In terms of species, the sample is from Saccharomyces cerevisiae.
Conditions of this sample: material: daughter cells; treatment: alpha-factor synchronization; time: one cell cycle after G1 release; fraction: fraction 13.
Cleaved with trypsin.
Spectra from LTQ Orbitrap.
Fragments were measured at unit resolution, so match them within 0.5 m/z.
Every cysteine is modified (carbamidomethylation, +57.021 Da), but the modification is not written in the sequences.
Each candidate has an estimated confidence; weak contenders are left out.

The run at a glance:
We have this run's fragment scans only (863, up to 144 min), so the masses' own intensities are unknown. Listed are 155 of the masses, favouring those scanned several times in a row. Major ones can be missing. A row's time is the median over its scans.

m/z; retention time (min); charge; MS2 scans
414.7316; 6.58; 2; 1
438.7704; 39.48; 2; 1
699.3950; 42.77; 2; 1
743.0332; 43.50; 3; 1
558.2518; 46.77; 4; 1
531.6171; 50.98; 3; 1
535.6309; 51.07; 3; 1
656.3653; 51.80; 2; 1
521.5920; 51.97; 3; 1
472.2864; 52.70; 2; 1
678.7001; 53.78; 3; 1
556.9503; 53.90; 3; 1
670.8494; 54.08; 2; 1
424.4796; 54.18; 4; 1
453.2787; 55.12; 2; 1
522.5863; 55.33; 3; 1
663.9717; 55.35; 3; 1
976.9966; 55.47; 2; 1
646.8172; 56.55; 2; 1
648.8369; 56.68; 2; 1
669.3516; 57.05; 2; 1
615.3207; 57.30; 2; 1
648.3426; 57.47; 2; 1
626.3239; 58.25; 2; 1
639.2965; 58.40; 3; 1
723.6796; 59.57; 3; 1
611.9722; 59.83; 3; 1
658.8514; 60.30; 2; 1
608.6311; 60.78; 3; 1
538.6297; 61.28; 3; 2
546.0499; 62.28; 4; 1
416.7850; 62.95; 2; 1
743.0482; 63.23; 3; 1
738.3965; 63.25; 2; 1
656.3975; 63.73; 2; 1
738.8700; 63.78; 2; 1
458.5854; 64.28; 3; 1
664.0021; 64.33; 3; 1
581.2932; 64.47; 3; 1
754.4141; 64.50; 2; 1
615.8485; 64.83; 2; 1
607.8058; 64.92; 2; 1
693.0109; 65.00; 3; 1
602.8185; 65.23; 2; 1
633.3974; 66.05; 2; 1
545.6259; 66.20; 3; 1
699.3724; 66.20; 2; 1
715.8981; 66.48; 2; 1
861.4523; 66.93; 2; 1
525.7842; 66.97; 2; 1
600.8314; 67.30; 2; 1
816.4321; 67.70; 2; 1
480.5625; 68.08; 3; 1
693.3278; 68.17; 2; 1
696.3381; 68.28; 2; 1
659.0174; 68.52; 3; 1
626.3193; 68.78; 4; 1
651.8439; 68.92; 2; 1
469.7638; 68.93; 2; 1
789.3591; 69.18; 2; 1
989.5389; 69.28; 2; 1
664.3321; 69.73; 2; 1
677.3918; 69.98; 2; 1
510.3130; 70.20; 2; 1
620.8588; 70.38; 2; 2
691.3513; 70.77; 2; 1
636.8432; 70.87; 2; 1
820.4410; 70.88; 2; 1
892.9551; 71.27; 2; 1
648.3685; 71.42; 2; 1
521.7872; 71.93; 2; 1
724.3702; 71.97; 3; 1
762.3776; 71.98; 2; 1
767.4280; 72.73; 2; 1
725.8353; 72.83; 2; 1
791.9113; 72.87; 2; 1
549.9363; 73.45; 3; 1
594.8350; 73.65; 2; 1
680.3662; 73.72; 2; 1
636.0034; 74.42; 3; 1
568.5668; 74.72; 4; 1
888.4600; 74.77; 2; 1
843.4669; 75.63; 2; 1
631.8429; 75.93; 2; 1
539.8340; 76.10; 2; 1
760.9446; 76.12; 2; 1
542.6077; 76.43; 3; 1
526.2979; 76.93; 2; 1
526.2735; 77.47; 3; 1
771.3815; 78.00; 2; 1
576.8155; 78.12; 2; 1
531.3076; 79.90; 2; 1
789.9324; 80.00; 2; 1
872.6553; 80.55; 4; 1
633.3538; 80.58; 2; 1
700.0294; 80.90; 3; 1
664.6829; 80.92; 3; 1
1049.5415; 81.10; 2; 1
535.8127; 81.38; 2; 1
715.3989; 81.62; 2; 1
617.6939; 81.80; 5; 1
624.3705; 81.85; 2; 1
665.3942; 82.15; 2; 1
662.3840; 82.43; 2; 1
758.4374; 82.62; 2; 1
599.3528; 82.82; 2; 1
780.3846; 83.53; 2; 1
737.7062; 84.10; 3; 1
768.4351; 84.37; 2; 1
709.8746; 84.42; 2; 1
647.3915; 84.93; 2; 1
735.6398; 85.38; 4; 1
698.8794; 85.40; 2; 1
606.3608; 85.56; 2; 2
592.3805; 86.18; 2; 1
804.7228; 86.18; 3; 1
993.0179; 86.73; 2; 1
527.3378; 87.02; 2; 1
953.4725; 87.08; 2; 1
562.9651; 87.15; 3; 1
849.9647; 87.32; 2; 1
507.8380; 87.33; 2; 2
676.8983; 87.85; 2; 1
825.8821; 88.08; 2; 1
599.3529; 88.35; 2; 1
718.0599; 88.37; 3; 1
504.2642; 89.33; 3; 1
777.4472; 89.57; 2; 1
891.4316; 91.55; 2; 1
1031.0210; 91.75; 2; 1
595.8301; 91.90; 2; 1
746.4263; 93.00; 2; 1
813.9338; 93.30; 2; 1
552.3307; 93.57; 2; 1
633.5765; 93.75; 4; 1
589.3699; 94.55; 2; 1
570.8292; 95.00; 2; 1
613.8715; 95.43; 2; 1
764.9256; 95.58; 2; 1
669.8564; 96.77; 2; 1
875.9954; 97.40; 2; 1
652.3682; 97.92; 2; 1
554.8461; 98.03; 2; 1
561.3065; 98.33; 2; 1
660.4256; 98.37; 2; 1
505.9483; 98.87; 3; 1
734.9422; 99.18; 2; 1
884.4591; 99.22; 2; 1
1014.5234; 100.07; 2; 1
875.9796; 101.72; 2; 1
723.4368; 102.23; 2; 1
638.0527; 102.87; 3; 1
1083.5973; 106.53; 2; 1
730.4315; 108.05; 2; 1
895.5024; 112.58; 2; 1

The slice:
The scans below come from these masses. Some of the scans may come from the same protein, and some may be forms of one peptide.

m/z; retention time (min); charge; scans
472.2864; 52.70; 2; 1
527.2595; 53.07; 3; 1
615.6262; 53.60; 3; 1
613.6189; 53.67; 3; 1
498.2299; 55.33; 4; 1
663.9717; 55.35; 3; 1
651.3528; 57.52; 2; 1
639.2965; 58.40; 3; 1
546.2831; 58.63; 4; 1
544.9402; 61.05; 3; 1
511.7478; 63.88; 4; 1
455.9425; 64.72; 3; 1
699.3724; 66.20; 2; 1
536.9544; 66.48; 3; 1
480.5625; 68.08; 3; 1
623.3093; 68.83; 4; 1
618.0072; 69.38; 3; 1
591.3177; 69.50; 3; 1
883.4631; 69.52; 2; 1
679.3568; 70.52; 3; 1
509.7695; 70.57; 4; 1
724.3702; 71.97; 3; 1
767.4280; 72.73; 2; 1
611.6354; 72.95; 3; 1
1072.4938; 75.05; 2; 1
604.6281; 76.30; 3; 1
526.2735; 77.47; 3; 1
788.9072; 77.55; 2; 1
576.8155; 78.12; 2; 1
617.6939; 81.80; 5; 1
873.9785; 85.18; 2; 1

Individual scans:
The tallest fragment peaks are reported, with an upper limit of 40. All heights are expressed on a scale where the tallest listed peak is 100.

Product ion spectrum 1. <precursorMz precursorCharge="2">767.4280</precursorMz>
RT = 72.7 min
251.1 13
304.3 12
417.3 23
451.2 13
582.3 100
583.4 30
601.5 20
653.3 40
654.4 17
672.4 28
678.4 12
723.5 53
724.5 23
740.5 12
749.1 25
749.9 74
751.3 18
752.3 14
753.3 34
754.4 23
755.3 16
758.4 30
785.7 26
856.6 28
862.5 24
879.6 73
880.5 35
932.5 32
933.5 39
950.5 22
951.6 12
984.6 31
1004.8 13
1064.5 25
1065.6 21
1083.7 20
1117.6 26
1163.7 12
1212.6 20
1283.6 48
Candidate sequences:
1. HLAEVQAIAAIGQGR 99%
From: Glutamate 5-kinase (PRO1, P32264)
Peak labels:
b2+: 251.1
b3-H2O+: 304.3
y4+: 417.3
b4+: 451.2
y6+: 601.5
y7+: 672.4
b6+: 678.4
p-H2O++: 758.4
y8+: 785.7
y9+: 856.6
b8+: 862.5
b9+: 933.5
y10+: 984.6
b10+: 1004.8
y11+: 1083.7
b11+: 1117.6
y12+: 1212.6
y13+: 1283.6

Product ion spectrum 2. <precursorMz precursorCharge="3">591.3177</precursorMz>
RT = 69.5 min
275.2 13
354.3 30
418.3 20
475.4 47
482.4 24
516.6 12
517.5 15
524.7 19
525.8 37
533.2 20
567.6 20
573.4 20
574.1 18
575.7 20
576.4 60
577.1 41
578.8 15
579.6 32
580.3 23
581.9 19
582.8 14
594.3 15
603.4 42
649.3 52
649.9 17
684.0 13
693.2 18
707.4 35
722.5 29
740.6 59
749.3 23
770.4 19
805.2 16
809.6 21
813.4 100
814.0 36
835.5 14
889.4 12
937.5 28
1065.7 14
Candidate sequences:
1. HDVNQIQQSLQSIQK[+6.0201] 85%
2. another sequence or form 15%
From: Importin beta-like protein KAP122 (KAP122, P32767)
Peak labels:
b6++: 354.3
b7++: 418.3
b8++: 482.4
b9++: 525.8
y9++: 533.2
b10-H2O++: 573.4
b5-H2O+: 576.4
b5+: 594.3
b6+: 707.4
y6+: 722.5
y7+: 809.6
b7+: 835.5
y8+: 937.5
y9+: 1065.7

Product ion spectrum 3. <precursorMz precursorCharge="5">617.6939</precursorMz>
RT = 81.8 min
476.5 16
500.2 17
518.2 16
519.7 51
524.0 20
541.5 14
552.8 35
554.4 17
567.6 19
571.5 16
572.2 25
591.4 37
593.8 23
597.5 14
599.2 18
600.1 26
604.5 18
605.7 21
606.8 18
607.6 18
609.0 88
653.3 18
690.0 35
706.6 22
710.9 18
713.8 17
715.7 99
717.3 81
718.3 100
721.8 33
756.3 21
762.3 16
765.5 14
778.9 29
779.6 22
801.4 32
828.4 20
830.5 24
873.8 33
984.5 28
Candidate sequences:
1. SEIHHFGDIGYYHVPFHSCPIDTSIR 90%
From: Alpha-1,2 mannosyltransferase KTR1 (KTR1, P27810)
Peak labels:
y4+: 476.5
b13+++: 519.7
b14+++: 552.8
y5+: 591.4
b19+++: 762.3
b13++ or y20+++: 778.9
y7+: 801.4
b14++: 828.4
y22+++: 873.8

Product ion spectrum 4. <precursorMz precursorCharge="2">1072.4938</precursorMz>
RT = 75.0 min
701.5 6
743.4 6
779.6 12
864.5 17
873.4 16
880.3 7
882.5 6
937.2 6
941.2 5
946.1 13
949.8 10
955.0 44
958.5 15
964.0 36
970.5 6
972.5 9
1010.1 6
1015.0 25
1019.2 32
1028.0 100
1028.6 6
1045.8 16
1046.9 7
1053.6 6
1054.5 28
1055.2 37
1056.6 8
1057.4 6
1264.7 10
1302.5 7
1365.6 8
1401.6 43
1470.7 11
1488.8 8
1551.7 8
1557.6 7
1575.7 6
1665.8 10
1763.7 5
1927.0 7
Candidate sequences:
1. DIHINWTGHGGNVSSSTYQA 99%
From: 6-phosphogluconate dehydrogenase, decarboxylating 1 (GND1, P38720)
Peak labels:
b13++: 701.5
y7+: 743.4
b6+: 779.6
b17-H2O++: 873.4
b7+: 880.3
b17++: 882.5
b18-H2O++: 955.0
y18++: 958.5
b18++: 964.0
y19++: 1015.0
b19-H2O++: 1019.2
b19++: 1028.0
y11-NH3+: 1053.6
b9-H2O+: 1056.6
y13+: 1264.7
b12+: 1302.5
y14+: 1365.6
b13+: 1401.6
b14-H2O+: 1470.7
b14+: 1488.8
y15+: 1551.7
b15-H2O+: 1557.6
b15+: 1575.7
y16+: 1665.8
b17+: 1763.7
b18+: 1927.0

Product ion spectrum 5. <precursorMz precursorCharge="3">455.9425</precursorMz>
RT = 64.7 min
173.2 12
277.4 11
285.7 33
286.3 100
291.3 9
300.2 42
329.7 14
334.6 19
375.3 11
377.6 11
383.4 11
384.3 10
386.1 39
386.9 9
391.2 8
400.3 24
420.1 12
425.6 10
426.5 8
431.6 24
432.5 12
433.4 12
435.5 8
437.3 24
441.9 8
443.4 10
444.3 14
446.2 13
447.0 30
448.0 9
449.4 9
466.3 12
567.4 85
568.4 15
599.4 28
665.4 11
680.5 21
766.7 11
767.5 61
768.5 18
Candidate sequences:
1. HK[+6.0201]DLVSITELAK[+6.0201] 99%
From: Kynurenine 3-monooxygenase (BNA4, P38169)
Peak labels:
b5++: 300.2
b7-H2O++: 391.2
b7++: 400.3
b8-H2O++: 441.9
y4+: 466.3
y5+: 567.4
y5+ iso1: 568.4
b5+: 599.4
y6+: 680.5
y7+: 767.5
y7+ iso1: 768.5

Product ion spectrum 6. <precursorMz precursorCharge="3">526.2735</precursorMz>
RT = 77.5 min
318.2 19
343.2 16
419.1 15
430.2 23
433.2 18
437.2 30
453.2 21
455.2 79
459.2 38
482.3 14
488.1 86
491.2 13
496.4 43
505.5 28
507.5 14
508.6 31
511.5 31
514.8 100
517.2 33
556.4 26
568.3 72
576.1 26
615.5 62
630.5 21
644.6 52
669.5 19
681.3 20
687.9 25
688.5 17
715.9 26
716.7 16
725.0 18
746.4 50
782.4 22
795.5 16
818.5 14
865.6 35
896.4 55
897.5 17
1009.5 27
Candidate sequences:
1. DSSHELLNILHGNK 99%
From: m7GpppN-mRNA hydrolase (DCP2, P53550)
Peak labels:
y3+: 318.2
y11+++: 430.2
y4-H2O+: 437.2
y4+: 455.2
y12+++: 459.2
y13+++: 488.1
b9-H2O++: 496.4
b9++: 505.5
y9++: 511.5
b5+: 556.4
y5+: 568.3
y10++: 576.1
b11++: 630.5
y11++: 644.6
y6+: 681.3
y12++: 687.9
b13++: 715.9
b7+: 782.4
y7+: 795.5
b8+: 896.4
b8+ iso1: 897.5
b9+: 1009.5

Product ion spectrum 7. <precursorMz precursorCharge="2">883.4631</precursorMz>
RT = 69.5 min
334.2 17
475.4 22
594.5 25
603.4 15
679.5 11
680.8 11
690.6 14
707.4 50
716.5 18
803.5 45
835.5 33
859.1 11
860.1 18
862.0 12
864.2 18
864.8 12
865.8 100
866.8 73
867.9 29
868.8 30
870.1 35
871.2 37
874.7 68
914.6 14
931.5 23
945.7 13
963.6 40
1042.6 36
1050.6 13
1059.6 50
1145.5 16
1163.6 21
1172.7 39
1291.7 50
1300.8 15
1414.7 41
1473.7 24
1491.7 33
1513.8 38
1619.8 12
Relative to scan 2, this peptide measures about 6.02 Da lighter. Shared peaks include that scan's b5+, b6+ and b7+. Shifted by that mass: that scan's y6+ to 716.5, y7+ to 803.5, y8+ to 931.5, y9+ to 1059.6.
Candidate sequences:
1. HDVNQIQQSLQSIQK 99%
From: Importin beta-like protein KAP122 (KAP122, P32767)
Peak labels:
b3-H2O+: 334.2
y4+: 475.4
b5+: 594.5
y5+: 603.4
a6+: 679.5
b6+: 707.4
y6+: 716.5
y7+: 803.5
b7+: 835.5
p-H2O++: 874.7
y8-NH3+: 914.6
y8+: 931.5
b8+: 963.6
y9-NH3+: 1042.6
b9+: 1050.6
y9+: 1059.6
b10-H2O+: 1145.5
b10+: 1163.6
y10+: 1172.7
b11+: 1291.7
y11+: 1300.8
y12+: 1414.7
b13-H2O+: 1473.7
b13+: 1491.7
y13+: 1513.8
b14+: 1619.8

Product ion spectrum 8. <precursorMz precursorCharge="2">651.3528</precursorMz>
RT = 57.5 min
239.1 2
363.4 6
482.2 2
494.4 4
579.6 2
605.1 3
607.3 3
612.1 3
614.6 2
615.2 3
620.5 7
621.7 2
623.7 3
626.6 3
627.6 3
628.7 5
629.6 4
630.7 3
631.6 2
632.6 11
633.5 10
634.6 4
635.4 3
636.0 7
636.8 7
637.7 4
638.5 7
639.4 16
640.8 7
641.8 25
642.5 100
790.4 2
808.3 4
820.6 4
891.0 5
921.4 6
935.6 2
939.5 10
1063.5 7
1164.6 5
Candidate sequences:
1. HTQDNVIMPLK[+6.0201] 99%
From: Riboflavin synthase (RIB5, P38145)
Peak labels:
b2+: 239.1
y3+: 363.4
b4+: 482.2
y4+: 494.4
y5+: 607.3
p-H2O++: 642.5
b7-H2O+: 790.4
b7+: 808.3
y7+: 820.6
b8-H2O+: 921.4
y8+: 935.6
b8+: 939.5
y9+: 1063.5
y10+: 1164.6

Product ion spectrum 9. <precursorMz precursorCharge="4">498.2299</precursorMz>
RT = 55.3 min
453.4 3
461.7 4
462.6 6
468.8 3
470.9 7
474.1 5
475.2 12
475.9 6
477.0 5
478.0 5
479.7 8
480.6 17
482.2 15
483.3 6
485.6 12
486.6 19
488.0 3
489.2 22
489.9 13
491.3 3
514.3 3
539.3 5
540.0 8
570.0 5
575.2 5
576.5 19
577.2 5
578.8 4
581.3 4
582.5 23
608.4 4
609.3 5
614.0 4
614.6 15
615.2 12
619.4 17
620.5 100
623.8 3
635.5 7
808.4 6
Candidate sequences:
1. MNEWCIEHHGNSGLTAK[+6.0201] 99%
From: Oligoribonuclease, mitochondrial (REX2, P54964)
Peak labels:
y11++: 578.8
y6+: 582.5
b9++: 619.4
y16+++: 620.5
y14++: 808.4

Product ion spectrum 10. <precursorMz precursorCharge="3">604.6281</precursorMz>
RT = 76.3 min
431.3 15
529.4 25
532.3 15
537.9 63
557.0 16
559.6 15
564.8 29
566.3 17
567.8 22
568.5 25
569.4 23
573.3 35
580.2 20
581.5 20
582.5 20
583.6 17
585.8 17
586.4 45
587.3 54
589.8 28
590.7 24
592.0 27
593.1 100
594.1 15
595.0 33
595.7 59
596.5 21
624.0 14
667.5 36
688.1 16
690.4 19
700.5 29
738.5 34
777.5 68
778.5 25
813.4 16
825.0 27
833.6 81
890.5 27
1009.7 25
Candidate sequences:
1. HEGNYVLNFATQQYK 99%
From: Ceramide synthase LAG1 (LAG1, P38703)
Peak labels:
b9++: 537.9
y9++: 557.0
y4+: 566.3
b10++: 573.3
b11++: 624.0
y5+: 667.5
y11++ or b12++: 688.1
b6+: 700.5
y6+: 738.5
b7+: 813.4
b14++: 833.6

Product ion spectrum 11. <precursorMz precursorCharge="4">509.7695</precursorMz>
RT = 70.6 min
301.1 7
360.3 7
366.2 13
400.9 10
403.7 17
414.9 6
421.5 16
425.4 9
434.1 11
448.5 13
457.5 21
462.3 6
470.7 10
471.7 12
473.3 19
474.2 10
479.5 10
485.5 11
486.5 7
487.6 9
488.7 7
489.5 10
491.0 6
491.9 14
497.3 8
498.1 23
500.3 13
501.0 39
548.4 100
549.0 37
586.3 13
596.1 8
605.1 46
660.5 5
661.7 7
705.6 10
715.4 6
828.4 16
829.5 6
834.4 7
Candidate sequences:
1. LDHYVSLITQQHPIESR 99%
From: RQC trigger complex helicase SLH1 (SLH1, P53327)
Peak labels:
y5++: 301.1
b3+: 366.2
y10+++: 403.7
b7++: 414.9
b8-H2O++: 462.3
b8++: 471.7
b12+++: 479.5
y8++: 498.1
y9++: 548.4
y10++: 605.1
y11++: 661.7
b6+: 715.4
b7+: 828.4
b7+ iso1: 829.5

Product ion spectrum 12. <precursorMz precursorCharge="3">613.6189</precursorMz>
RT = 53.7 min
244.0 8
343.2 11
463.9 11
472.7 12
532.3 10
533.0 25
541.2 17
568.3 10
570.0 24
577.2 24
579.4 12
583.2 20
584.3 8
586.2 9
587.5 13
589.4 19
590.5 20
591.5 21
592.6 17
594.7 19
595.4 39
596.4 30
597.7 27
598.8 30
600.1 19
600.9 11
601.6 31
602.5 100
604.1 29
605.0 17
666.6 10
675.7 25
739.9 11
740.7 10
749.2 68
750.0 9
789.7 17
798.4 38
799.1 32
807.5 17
Candidate sequences:
1. NEVFHMHHSETAMLR 99%
From: Glycine dehydrogenase (decarboxylating), mitochondrial (GCV2, P49095)
Peak labels:
b2+: 244.0
b3+: 343.2
y8++: 472.7
y9++: 541.2
y11++ or b11++: 675.7
y12++: 749.2
y13++: 798.4
y7+: 807.5

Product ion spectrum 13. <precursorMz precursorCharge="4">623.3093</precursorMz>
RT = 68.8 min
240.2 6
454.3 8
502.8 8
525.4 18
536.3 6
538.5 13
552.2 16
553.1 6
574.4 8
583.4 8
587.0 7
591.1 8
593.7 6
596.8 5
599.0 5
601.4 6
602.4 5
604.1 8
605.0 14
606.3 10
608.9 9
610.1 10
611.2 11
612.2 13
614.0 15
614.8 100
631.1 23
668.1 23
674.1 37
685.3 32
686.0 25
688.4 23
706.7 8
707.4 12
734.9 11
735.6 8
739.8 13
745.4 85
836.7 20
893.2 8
Candidate sequences:
1. EKDVEGLNHVYYQNLYHNVR 99%
From: Methylenetetrahydrofolate dehydrogenase [NAD(+)] (MTD1, Q02046)
Peak labels:
b2-H2O+: 240.2
b4-H2O+: 454.3
y4+: 525.4
b10-H2O++: 552.2
b5-H2O+: 583.4
b5+: 601.4
y9++: 604.1
y16+++: 674.1
y10++: 685.3
y5+: 688.4
y11++: 734.9
y18+++: 745.4

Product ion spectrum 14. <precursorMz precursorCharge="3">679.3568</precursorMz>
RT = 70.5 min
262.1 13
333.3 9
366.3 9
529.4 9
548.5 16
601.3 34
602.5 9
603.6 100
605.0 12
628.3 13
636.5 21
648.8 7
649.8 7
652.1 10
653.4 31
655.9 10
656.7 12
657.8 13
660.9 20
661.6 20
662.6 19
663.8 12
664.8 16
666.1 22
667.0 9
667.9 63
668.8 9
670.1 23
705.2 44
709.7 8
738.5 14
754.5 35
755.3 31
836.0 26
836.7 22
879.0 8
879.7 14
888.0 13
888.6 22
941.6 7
Same neutral mass as scan 11, in a different charge state and at about the same time. The peaks in common include scan 11's b3+, y9++, y10++ and y11++.
Candidate sequences:
1. LDHYVSLITQQHPIESR 99%
From: RQC trigger complex helicase SLH1 (SLH1, P53327)
Peak labels:
y2+: 262.1
b3+: 366.3
b4+: 529.4
y9++: 548.5
y5+: 601.3
y5+ iso1: 602.5
y15+++: 603.6
y10++: 605.0
b5+: 628.3
y11++: 661.6
y12++: 705.2
y6+: 738.5
y13++: 754.5
y14++: 836.0
b15-H2O++: 879.0
b15++: 888.0
b8+: 941.6

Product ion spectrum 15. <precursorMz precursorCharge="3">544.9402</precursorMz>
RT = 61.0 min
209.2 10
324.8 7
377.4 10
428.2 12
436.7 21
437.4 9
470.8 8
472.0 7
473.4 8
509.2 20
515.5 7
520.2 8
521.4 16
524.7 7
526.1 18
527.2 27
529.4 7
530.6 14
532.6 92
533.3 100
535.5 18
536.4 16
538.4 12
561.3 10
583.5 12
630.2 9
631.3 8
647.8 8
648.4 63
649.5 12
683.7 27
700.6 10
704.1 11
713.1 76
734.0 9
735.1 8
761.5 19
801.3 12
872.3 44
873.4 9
Candidate sequences:
1. AHYDAENAISALHSK[+6.0201] 99%
From: Myosin-1 (MYO1, P08964)
Peak labels:
b2+: 209.2
y6++: 324.8
b8++: 436.7
y4-NH3+: 473.4
y14+++: 521.4
y10-H2O++: 529.4
y10++: 538.4
y5+: 561.3
y6+: 648.4
y6+ iso1: 649.5
y13-H2O++: 704.1
y13++: 713.1
y7+: 761.5
b7+: 801.3
b8+: 872.3
b8+ iso1: 873.4

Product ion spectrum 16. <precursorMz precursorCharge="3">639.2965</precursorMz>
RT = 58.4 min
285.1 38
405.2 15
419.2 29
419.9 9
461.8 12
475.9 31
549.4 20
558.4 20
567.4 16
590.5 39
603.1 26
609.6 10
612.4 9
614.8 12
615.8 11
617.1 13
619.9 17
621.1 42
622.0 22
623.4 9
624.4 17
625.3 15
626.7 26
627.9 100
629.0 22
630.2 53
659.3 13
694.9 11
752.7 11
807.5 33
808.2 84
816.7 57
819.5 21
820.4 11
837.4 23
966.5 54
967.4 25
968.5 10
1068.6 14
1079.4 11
Candidate sequences:
1. FHQDDGHIFCTPSQVK 99%
From: Threonine--tRNA ligase, mitochondrial (MST1, P07236)
Peak labels:
b2+: 285.1
b8++: 475.9
b9++: 549.4
y5+: 558.4
y15+++: 590.5
y6+: 659.3
y12++: 694.9
y13++: 752.7
y14-H2O++: 807.5
y14++: 816.7
y7+: 819.5
y7+ iso1: 820.4
b7+: 837.4
y8+: 966.5
y8+ iso1: 967.4

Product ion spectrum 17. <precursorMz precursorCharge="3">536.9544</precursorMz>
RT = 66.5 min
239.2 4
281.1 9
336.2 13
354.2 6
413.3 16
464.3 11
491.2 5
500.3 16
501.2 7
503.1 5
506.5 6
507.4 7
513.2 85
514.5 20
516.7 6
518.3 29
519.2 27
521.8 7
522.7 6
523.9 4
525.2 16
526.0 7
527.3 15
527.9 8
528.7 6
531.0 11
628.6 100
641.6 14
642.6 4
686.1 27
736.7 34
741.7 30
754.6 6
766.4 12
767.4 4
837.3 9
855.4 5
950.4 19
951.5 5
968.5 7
Candidate sequences:
1. HTDPFGEALKPIQR 99%
From: Flavin adenine dinucleotide synthase (FAD1, P38913)
Peak labels:
b2+: 239.2
b3-H2O+: 336.2
b3+: 354.2
y7++: 413.3
y9++: 506.5
y4+: 513.2
p-H2O+++: 531.0
y11++: 628.6
y5+: 641.6
y5+ iso1: 642.6
y12++: 686.1
y13++: 736.7
y6+: 754.6
b7-H2O+: 766.4
b7-H2O+ iso1: 767.4
b8-H2O+: 837.3
b8+: 855.4
b9-H2O+: 950.4
b9-H2O+ iso1: 951.5
b9+: 968.5

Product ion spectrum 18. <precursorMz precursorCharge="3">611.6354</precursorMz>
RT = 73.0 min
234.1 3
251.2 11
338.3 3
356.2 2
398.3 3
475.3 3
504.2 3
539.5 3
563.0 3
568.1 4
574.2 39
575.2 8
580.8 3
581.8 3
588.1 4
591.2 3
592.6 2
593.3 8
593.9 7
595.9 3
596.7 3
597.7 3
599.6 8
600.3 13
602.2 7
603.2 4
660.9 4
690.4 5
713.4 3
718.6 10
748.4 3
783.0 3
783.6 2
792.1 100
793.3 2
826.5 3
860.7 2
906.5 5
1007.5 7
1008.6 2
Candidate sequences:
1. IHFDSLITSESQHYR 99%
From: Protein PSP1 (PSP1, P50896)
Peak labels:
b2+: 251.2
y2+: 338.3
b3+: 398.3
y3+: 475.3
y8++: 504.2
y14+++: 574.2
b5+: 600.3
y11++: 660.9
y5+: 690.4
b6+: 713.4
y12++: 718.6
b13++: 748.4
y13++: 792.1
b7+: 826.5
y14++: 860.7
y7+: 906.5
y8+: 1007.5
y8+ iso1: 1008.6

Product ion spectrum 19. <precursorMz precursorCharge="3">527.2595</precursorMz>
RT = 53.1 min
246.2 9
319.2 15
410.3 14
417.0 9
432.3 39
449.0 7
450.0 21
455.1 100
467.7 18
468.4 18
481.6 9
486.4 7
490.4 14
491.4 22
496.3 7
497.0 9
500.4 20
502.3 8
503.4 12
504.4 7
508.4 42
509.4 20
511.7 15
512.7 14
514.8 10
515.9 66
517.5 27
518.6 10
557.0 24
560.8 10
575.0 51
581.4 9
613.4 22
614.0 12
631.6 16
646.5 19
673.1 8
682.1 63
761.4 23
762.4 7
Candidate sequences:
1. GCHLLTHDDVIGSR 99%
From: Prolyl 3,4-dihydroxylase TPA1 (TPA1, P40032)
Peak labels:
y3+: 319.2
b7++: 410.3
y4+: 432.3
y8++: 450.0
y12+++: 455.1
b8++: 467.7
y9++: 500.4
y13+++: 508.4
y10++: 557.0
b10++: 575.0
b5+: 581.4
y11++: 613.4
b11++: 631.6
y6+: 646.5
y12-H2O++: 673.1
y12++: 682.1
y7+: 761.4
y7+ iso1: 762.4

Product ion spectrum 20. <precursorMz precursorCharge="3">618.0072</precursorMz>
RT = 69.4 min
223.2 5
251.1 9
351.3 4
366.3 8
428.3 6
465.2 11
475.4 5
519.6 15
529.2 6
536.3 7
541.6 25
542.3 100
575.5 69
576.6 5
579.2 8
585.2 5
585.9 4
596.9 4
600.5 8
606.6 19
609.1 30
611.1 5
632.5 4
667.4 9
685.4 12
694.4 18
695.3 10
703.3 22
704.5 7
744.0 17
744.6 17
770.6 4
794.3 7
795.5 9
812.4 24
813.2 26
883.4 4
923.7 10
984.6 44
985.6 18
Candidate sequences:
1. VEHVTHPEQYIPGVLK[+6.0201] 99%
From: Nucleolar GTP-binding protein 2 (NOG2, P53742)
Peak labels:
b3+: 366.3
b4+ or b8++: 465.2
y5+: 519.6
b9++: 529.2
y14+++: 542.3
y10++: 575.5
y15+++: 585.2
b10++: 611.1
y6+: 632.5
b11++: 667.4
b6-H2O+ or y12-H2O++: 685.4
y12++: 694.4
b6+: 703.3
b6+ iso1: 704.5
y13++: 744.0
b13++: 744.6
b14++: 794.3
y7+: 795.5
y14++: 812.4
y8+: 923.7

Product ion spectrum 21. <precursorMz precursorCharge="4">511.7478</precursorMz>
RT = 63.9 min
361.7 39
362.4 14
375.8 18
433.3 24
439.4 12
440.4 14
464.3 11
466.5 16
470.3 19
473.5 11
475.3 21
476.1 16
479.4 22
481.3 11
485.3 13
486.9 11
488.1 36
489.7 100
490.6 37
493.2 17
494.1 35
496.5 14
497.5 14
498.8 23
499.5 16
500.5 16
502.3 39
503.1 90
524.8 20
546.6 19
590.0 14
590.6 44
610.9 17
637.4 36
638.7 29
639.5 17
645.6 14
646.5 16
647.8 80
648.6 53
Candidate sequences:
1. TIHIGDIDSNPCCGTHLK[+6.0201] 90%
From: Putative alanyl-tRNA editing protein alaX (YNL040W, P53960)
Peak labels:
b7++: 375.8
y10++: 590.6
b6+: 637.4
y11++: 647.8

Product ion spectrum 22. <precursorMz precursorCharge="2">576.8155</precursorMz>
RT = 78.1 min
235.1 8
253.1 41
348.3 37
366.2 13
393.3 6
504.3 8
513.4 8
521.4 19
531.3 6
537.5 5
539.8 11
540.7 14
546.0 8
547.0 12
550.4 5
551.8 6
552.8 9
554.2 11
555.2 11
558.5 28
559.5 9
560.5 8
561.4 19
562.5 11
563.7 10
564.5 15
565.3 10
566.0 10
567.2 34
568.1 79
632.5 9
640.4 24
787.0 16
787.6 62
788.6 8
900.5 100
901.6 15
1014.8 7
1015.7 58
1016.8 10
Candidate sequences:
1. HDIFLQFAR[+6.0201] 99%
From: Saccharolysin (PRD1, P25375)
Peak labels:
b2-H2O+: 235.1
b2+: 253.1
b3-H2O+: 348.3
b3+: 366.2
b4+: 513.4
p-H2O++: 568.1
y5+: 640.4
y6+: 787.6
y6+ iso1: 788.6
y7+: 900.5
y8+: 1015.7
y8+ iso1: 1016.8

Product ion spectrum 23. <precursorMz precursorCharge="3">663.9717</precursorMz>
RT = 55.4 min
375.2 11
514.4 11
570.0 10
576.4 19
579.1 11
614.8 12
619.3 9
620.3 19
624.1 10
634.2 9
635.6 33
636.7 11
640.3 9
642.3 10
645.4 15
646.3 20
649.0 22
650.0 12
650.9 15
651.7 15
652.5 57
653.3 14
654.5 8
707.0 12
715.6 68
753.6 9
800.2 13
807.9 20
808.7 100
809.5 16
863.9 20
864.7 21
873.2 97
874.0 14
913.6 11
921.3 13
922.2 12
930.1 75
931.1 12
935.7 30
Same neutral mass as scan 9, at another charge and at about the same time. Recurring here: scan 9's b9++, y11++ and y14++.
Candidate sequences:
1. MNEWCIEHHGNSGLTAK[+6.0201] 99%
From: Oligoribonuclease, mitochondrial (REX2, P54964)
Peak labels:
b3+: 375.2
y10++: 514.4
y11++: 579.1
b9++: 619.3
y12++: 635.6
y13++: 715.6
y8+: 753.6
y14++: 808.7
y15++: 873.2
y16++: 930.1

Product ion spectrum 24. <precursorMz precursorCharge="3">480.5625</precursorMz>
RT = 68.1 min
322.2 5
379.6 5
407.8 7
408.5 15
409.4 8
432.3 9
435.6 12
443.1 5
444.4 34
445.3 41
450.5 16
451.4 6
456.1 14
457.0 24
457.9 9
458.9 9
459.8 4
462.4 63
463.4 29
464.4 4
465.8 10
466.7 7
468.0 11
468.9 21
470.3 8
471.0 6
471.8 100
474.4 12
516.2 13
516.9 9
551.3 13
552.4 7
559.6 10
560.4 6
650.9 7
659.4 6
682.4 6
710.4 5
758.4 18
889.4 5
Candidate sequences:
1. HGYATEVMAASFR 98%
From: Transaldolase NQM1 (NQM1, P53228)
Peak labels:
y2+: 322.2
b8++: 445.3
y8++: 456.1
b9-H2O++: 471.8
b10++: 516.2
y5+: 551.3
b6+: 659.4
y6+: 682.4
b7+: 758.4
b8+: 889.4

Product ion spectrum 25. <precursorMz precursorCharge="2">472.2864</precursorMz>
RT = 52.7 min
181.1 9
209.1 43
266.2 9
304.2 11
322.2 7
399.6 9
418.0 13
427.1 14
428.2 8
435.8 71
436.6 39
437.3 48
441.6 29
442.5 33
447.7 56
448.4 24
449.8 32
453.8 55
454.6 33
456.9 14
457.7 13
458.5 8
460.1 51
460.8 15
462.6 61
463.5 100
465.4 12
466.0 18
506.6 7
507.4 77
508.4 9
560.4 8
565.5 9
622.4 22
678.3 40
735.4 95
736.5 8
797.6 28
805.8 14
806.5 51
Candidate sequences:
1. HAIDAGILK[+6.0201] 99%
From: Glutamate synthase [NADH] (GLT1, Q12680)
Peak labels:
a2+: 181.1
b2+: 209.1
y2+: 266.2
b3-H2O+: 304.2
b3+: 322.2
b4+: 437.3
p-H2O++: 463.5
y5+: 507.4
y5+ iso1: 508.4
b6+: 565.5
y6+: 622.4
b7+: 678.3
y7+: 735.4
y7+ iso1: 736.5
y8+: 806.5

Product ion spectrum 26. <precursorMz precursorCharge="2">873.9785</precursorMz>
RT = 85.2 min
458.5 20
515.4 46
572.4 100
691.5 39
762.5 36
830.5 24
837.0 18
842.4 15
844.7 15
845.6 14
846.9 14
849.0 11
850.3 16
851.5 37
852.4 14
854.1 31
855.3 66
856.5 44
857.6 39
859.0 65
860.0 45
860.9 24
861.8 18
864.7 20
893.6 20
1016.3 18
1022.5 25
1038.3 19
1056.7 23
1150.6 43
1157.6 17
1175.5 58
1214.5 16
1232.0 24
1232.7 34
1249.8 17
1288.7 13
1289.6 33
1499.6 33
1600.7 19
Candidate sequences: no confident match

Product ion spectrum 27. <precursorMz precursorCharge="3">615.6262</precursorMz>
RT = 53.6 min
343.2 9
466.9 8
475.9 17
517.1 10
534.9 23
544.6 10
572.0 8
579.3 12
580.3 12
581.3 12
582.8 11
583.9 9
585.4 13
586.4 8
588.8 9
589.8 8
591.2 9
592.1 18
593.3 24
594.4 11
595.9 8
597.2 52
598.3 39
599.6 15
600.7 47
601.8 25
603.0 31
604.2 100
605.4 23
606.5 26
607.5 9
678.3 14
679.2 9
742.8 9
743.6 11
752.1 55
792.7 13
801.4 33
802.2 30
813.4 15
Compared with scan 12, the neutral mass is about 6.02 Da heavier. Recurring here: that scan's b3+. Moved by the same mass, divided by the ion's charge: that scan's y7+ to 813.4, y8++ to 475.9, y9++ to 544.6, y12++ to 752.1, y13++ to 801.4.
Candidate sequences:
1. NEVFHMHHSETAMLR[+6.0201] 99%
From: Glycine dehydrogenase (decarboxylating), mitochondrial (GCV2, P49095)
Peak labels:
b3+: 343.2
y8++: 475.9
y9++: 544.6
y5-H2O+: 579.3
y5+: 597.2
y11++: 678.3
y12++: 752.1
y13++: 801.4
y7+: 813.4

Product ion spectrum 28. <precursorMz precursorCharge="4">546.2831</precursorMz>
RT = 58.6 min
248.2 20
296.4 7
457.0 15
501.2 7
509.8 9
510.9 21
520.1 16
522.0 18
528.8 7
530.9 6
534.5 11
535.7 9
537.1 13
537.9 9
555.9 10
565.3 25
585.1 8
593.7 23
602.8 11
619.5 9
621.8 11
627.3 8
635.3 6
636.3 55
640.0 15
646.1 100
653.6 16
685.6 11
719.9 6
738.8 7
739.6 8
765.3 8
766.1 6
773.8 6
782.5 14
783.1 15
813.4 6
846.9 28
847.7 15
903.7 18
Candidate sequences:
1. LR[+6.0201]DEVSGNHLHVCYIETK[+6.0201] 35%
2. another sequence or form 65%
From: Transposon Ty1-GR1 Gag-Pol polyprotein (TY1B-GR1, Q12141) (or a close relative), if the peptide is right
Peak labels:
a2+: 248.2
b4+: 520.1
y13+++: 522.0
y9++: 585.1
b5+: 619.5
y16+++: 636.3
y10++: 653.6
y12++: 738.8
y13++: 782.5

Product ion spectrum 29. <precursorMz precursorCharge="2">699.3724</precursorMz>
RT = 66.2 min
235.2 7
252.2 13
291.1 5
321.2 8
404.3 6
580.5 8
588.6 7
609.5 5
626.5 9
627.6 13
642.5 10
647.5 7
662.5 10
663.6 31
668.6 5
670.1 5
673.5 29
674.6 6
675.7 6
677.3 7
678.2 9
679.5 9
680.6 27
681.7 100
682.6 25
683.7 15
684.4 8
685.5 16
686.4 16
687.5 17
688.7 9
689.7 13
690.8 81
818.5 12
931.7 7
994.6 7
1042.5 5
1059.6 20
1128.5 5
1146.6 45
Candidate sequences:
1. NHSQLTEALSLGK 99%
From: Conserved oligomeric Golgi complex subunit 2 (COG2, P53271)
Peak labels:
b2-NH3+: 235.2
b2+: 252.2
b3-H2O+: 321.2
y4+: 404.3
b5+: 580.5
y6+: 588.6
b12++: 626.5
y12++: 642.5
b6+: 681.7
b6+ iso1: 682.6
p-H2O++: 690.8
y8+: 818.5
y9+: 931.7
b9+: 994.6
y10+: 1059.6
y11-H2O+: 1128.5
y11+: 1146.6

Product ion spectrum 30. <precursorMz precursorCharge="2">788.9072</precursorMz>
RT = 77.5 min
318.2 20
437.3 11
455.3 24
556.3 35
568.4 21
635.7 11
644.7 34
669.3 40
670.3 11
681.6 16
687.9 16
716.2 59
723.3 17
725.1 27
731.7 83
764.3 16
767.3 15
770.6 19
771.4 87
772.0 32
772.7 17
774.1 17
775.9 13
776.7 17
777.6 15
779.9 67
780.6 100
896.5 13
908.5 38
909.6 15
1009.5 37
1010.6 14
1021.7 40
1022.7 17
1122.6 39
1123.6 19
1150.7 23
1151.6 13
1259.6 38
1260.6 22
The same neutral mass as scan 6, at another charge and at about the same time. The peaks in common include scan 6's b8+, b9+, y3+, y4+, y5+, y6+, y11++ and y12++.
Candidate sequences:
1. DSSHELLNILHGNK 99%
From: m7GpppN-mRNA hydrolase (DCP2, P53550)
Peak labels:
y3+: 318.2
y4-H2O+: 437.3
y4+: 455.3
b5+: 556.3
y5+: 568.4
y11++: 644.7
b6+: 669.3
b6+ iso1: 670.3
y6+: 681.6
y12++: 687.9
y13++: 731.7
b7-H2O+: 764.3
p-H2O++: 779.9
b8+: 896.5
y8+: 908.5
y8+ iso1: 909.6
b9+: 1009.5
b9+ iso1: 1010.6
y9+: 1021.7
y9+ iso1: 1022.7
b10+: 1122.6
b10+ iso1: 1123.6
y10+: 1150.7
y10+ iso1: 1151.6
b11+: 1259.6
b11+ iso1: 1260.6

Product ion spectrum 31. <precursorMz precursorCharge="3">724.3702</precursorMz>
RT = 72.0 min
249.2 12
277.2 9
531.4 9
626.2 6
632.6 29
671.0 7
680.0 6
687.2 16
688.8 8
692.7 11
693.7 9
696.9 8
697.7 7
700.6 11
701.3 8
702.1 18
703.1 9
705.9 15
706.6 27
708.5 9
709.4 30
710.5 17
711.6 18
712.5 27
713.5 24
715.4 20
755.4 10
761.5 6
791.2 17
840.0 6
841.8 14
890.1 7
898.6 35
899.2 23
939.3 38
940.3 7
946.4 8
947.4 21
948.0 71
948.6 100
Candidate sequences:
1. YIVNTAHPVDGGWGLHSVDK[+6.0201] 90%
From: Lanosterol synthase ERG7 (ERG7, P38604)
Peak labels:
a2+: 249.2
b2+: 277.2
y10++: 531.4
y18+++: 632.6
b13-H2O++: 696.9
b13++: 705.9
y14++: 755.4
y7+: 761.5
y15++ or b15++: 791.2
y16++: 841.8
y17++: 898.6
y8+: 947.4
y18++: 948.0

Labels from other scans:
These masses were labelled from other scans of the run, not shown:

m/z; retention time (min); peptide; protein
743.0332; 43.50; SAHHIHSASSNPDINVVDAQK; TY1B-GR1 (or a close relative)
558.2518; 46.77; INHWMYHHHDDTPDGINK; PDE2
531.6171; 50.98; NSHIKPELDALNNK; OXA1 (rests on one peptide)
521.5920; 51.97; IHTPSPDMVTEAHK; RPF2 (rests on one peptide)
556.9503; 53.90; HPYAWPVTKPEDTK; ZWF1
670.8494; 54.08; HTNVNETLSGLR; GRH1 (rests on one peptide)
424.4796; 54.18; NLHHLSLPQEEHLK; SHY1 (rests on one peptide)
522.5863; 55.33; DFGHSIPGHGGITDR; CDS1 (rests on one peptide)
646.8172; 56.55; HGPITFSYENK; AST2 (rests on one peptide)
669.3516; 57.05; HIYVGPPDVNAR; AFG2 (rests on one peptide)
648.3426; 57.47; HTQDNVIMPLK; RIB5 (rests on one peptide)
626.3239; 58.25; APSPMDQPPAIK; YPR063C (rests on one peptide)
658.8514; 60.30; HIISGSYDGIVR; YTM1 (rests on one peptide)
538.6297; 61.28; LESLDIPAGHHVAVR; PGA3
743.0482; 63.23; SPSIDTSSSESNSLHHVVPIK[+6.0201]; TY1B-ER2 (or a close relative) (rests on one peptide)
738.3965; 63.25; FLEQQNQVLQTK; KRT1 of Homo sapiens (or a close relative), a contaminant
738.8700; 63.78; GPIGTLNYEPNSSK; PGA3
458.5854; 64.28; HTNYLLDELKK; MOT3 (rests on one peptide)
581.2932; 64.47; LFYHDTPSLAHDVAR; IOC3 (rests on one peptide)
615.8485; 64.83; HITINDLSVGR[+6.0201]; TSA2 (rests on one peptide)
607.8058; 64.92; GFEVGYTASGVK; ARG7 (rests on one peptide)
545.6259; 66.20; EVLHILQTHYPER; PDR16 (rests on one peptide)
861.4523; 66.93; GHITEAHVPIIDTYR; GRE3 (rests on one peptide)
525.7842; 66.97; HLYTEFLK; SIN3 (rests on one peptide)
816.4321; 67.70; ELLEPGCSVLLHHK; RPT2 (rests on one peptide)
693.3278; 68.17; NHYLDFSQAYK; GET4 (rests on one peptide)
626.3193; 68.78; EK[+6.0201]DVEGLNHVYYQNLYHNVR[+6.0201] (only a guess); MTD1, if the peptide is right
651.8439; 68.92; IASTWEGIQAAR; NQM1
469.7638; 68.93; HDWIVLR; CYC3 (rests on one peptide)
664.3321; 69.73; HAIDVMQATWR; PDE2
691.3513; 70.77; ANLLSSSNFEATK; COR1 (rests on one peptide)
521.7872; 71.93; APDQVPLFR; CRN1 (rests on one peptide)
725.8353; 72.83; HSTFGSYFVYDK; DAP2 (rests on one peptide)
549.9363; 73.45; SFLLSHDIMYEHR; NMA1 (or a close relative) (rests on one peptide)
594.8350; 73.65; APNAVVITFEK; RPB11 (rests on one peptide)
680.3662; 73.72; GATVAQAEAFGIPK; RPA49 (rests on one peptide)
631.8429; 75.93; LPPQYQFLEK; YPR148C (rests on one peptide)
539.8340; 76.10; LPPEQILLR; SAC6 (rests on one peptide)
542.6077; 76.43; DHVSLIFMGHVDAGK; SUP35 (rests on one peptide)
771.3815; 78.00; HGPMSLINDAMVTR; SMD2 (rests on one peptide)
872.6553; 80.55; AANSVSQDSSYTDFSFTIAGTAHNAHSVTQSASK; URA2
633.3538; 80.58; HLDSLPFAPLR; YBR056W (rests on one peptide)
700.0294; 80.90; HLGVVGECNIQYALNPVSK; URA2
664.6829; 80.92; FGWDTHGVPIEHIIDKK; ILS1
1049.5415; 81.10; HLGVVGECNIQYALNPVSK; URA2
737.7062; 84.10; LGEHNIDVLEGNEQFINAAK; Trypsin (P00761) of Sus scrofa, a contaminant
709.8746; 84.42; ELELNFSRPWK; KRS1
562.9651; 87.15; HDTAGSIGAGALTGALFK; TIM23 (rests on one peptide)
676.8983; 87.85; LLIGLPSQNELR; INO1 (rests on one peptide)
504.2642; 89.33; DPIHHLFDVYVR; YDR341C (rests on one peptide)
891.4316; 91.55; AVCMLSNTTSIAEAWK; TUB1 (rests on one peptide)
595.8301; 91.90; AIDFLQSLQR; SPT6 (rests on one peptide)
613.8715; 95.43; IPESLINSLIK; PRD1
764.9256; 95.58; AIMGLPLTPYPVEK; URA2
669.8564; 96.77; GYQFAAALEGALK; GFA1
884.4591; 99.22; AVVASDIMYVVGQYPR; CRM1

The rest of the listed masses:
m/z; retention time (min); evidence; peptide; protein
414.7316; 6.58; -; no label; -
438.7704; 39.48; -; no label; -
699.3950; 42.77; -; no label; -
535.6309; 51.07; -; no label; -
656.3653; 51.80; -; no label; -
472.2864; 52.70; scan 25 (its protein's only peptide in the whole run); HAIDAGILK[+6.0201]; GLT1 (rests on one peptide)
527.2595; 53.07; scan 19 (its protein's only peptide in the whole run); GCHLLTHDDVIGSR; TPA1 (rests on one peptide)
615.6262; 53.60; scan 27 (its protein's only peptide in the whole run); NEVFHMHHSETAMLR[+6.0201]; GCV2 (rests on one peptide)
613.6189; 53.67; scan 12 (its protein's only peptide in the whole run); NEVFHMHHSETAMLR; GCV2 (rests on one peptide)
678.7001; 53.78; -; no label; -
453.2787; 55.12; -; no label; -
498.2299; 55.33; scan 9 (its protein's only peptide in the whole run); MNEWCIEHHGNSGLTAK[+6.0201]; REX2 (rests on one peptide)
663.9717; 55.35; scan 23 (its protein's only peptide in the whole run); MNEWCIEHHGNSGLTAK[+6.0201]; REX2 (rests on one peptide)
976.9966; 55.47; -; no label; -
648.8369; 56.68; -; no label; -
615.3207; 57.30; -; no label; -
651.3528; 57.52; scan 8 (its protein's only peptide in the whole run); HTQDNVIMPLK[+6.0201]; RIB5 (rests on one peptide)
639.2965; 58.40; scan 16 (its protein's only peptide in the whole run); FHQDDGHIFCTPSQVK; MST1 (rests on one peptide)
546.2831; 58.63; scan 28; LR[+6.0201]DEVSGNHLHVCYIETK[+6.0201] (only a guess); TY1B-GR1 (or a close relative), if the peptide is right
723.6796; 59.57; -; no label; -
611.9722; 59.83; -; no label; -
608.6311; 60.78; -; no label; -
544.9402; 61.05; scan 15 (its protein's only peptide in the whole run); AHYDAENAISALHSK[+6.0201]; MYO1 (rests on one peptide)
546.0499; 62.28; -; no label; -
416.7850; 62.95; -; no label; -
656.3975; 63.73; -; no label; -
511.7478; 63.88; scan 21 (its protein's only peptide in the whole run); TIHIGDIDSNPCCGTHLK[+6.0201]; YNL040W (rests on one peptide)
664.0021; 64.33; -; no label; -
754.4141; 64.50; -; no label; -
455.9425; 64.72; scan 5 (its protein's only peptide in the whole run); HK[+6.0201]DLVSITELAK[+6.0201]; BNA4 (rests on one peptide)
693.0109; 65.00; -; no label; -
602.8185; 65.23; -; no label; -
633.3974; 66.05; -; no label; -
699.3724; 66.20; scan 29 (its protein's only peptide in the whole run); NHSQLTEALSLGK; COG2 (rests on one peptide)
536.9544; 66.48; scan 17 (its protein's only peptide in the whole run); HTDPFGEALKPIQR; FAD1 (rests on one peptide)
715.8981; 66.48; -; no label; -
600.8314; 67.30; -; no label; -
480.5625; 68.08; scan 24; HGYATEVMAASFR; NQM1
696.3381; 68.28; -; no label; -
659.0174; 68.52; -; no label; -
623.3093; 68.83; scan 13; EKDVEGLNHVYYQNLYHNVR; MTD1
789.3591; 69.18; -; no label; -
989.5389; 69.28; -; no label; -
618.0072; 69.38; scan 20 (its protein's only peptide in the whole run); VEHVTHPEQYIPGVLK[+6.0201]; NOG2 (rests on one peptide)
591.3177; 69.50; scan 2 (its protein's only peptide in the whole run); HDVNQIQQSLQSIQK[+6.0201]; KAP122 (rests on one peptide)
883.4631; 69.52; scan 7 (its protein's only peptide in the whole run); HDVNQIQQSLQSIQK; KAP122 (rests on one peptide)
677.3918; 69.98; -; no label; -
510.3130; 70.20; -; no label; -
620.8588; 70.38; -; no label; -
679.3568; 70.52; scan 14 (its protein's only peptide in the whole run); LDHYVSLITQQHPIESR; SLH1 (rests on one peptide)
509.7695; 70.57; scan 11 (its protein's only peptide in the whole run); LDHYVSLITQQHPIESR; SLH1 (rests on one peptide)
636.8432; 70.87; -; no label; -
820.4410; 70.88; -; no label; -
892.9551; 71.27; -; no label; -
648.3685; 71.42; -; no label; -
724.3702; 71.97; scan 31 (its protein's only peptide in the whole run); YIVNTAHPVDGGWGLHSVDK[+6.0201]; ERG7 (rests on one peptide)
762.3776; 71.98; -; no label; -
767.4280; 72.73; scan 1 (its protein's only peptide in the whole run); HLAEVQAIAAIGQGR; PRO1 (rests on one peptide)
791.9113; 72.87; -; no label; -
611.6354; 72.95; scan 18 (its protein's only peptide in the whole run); IHFDSLITSESQHYR; PSP1 (rests on one peptide)
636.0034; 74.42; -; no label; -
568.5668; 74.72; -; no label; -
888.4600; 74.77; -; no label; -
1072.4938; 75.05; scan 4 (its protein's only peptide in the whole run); DIHINWTGHGGNVSSSTYQA; GND1 (rests on one peptide)
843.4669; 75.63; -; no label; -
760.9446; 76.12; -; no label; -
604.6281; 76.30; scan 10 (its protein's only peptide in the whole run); HEGNYVLNFATQQYK; LAG1 (rests on one peptide)
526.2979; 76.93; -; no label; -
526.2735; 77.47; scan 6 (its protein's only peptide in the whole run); DSSHELLNILHGNK; DCP2 (rests on one peptide)
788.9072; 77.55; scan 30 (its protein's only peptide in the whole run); DSSHELLNILHGNK; DCP2 (rests on one peptide)
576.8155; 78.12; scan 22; HDIFLQFAR[+6.0201]; PRD1
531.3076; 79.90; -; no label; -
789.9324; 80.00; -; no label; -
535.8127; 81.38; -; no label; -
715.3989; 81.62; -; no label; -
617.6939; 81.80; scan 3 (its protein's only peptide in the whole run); SEIHHFGDIGYYHVPFHSCPIDTSIR; KTR1 (rests on one peptide)
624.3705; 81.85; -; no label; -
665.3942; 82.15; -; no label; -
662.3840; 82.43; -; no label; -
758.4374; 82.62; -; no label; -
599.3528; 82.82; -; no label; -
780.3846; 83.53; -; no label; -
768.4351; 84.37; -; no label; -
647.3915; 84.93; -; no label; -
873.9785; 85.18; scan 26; no label; -
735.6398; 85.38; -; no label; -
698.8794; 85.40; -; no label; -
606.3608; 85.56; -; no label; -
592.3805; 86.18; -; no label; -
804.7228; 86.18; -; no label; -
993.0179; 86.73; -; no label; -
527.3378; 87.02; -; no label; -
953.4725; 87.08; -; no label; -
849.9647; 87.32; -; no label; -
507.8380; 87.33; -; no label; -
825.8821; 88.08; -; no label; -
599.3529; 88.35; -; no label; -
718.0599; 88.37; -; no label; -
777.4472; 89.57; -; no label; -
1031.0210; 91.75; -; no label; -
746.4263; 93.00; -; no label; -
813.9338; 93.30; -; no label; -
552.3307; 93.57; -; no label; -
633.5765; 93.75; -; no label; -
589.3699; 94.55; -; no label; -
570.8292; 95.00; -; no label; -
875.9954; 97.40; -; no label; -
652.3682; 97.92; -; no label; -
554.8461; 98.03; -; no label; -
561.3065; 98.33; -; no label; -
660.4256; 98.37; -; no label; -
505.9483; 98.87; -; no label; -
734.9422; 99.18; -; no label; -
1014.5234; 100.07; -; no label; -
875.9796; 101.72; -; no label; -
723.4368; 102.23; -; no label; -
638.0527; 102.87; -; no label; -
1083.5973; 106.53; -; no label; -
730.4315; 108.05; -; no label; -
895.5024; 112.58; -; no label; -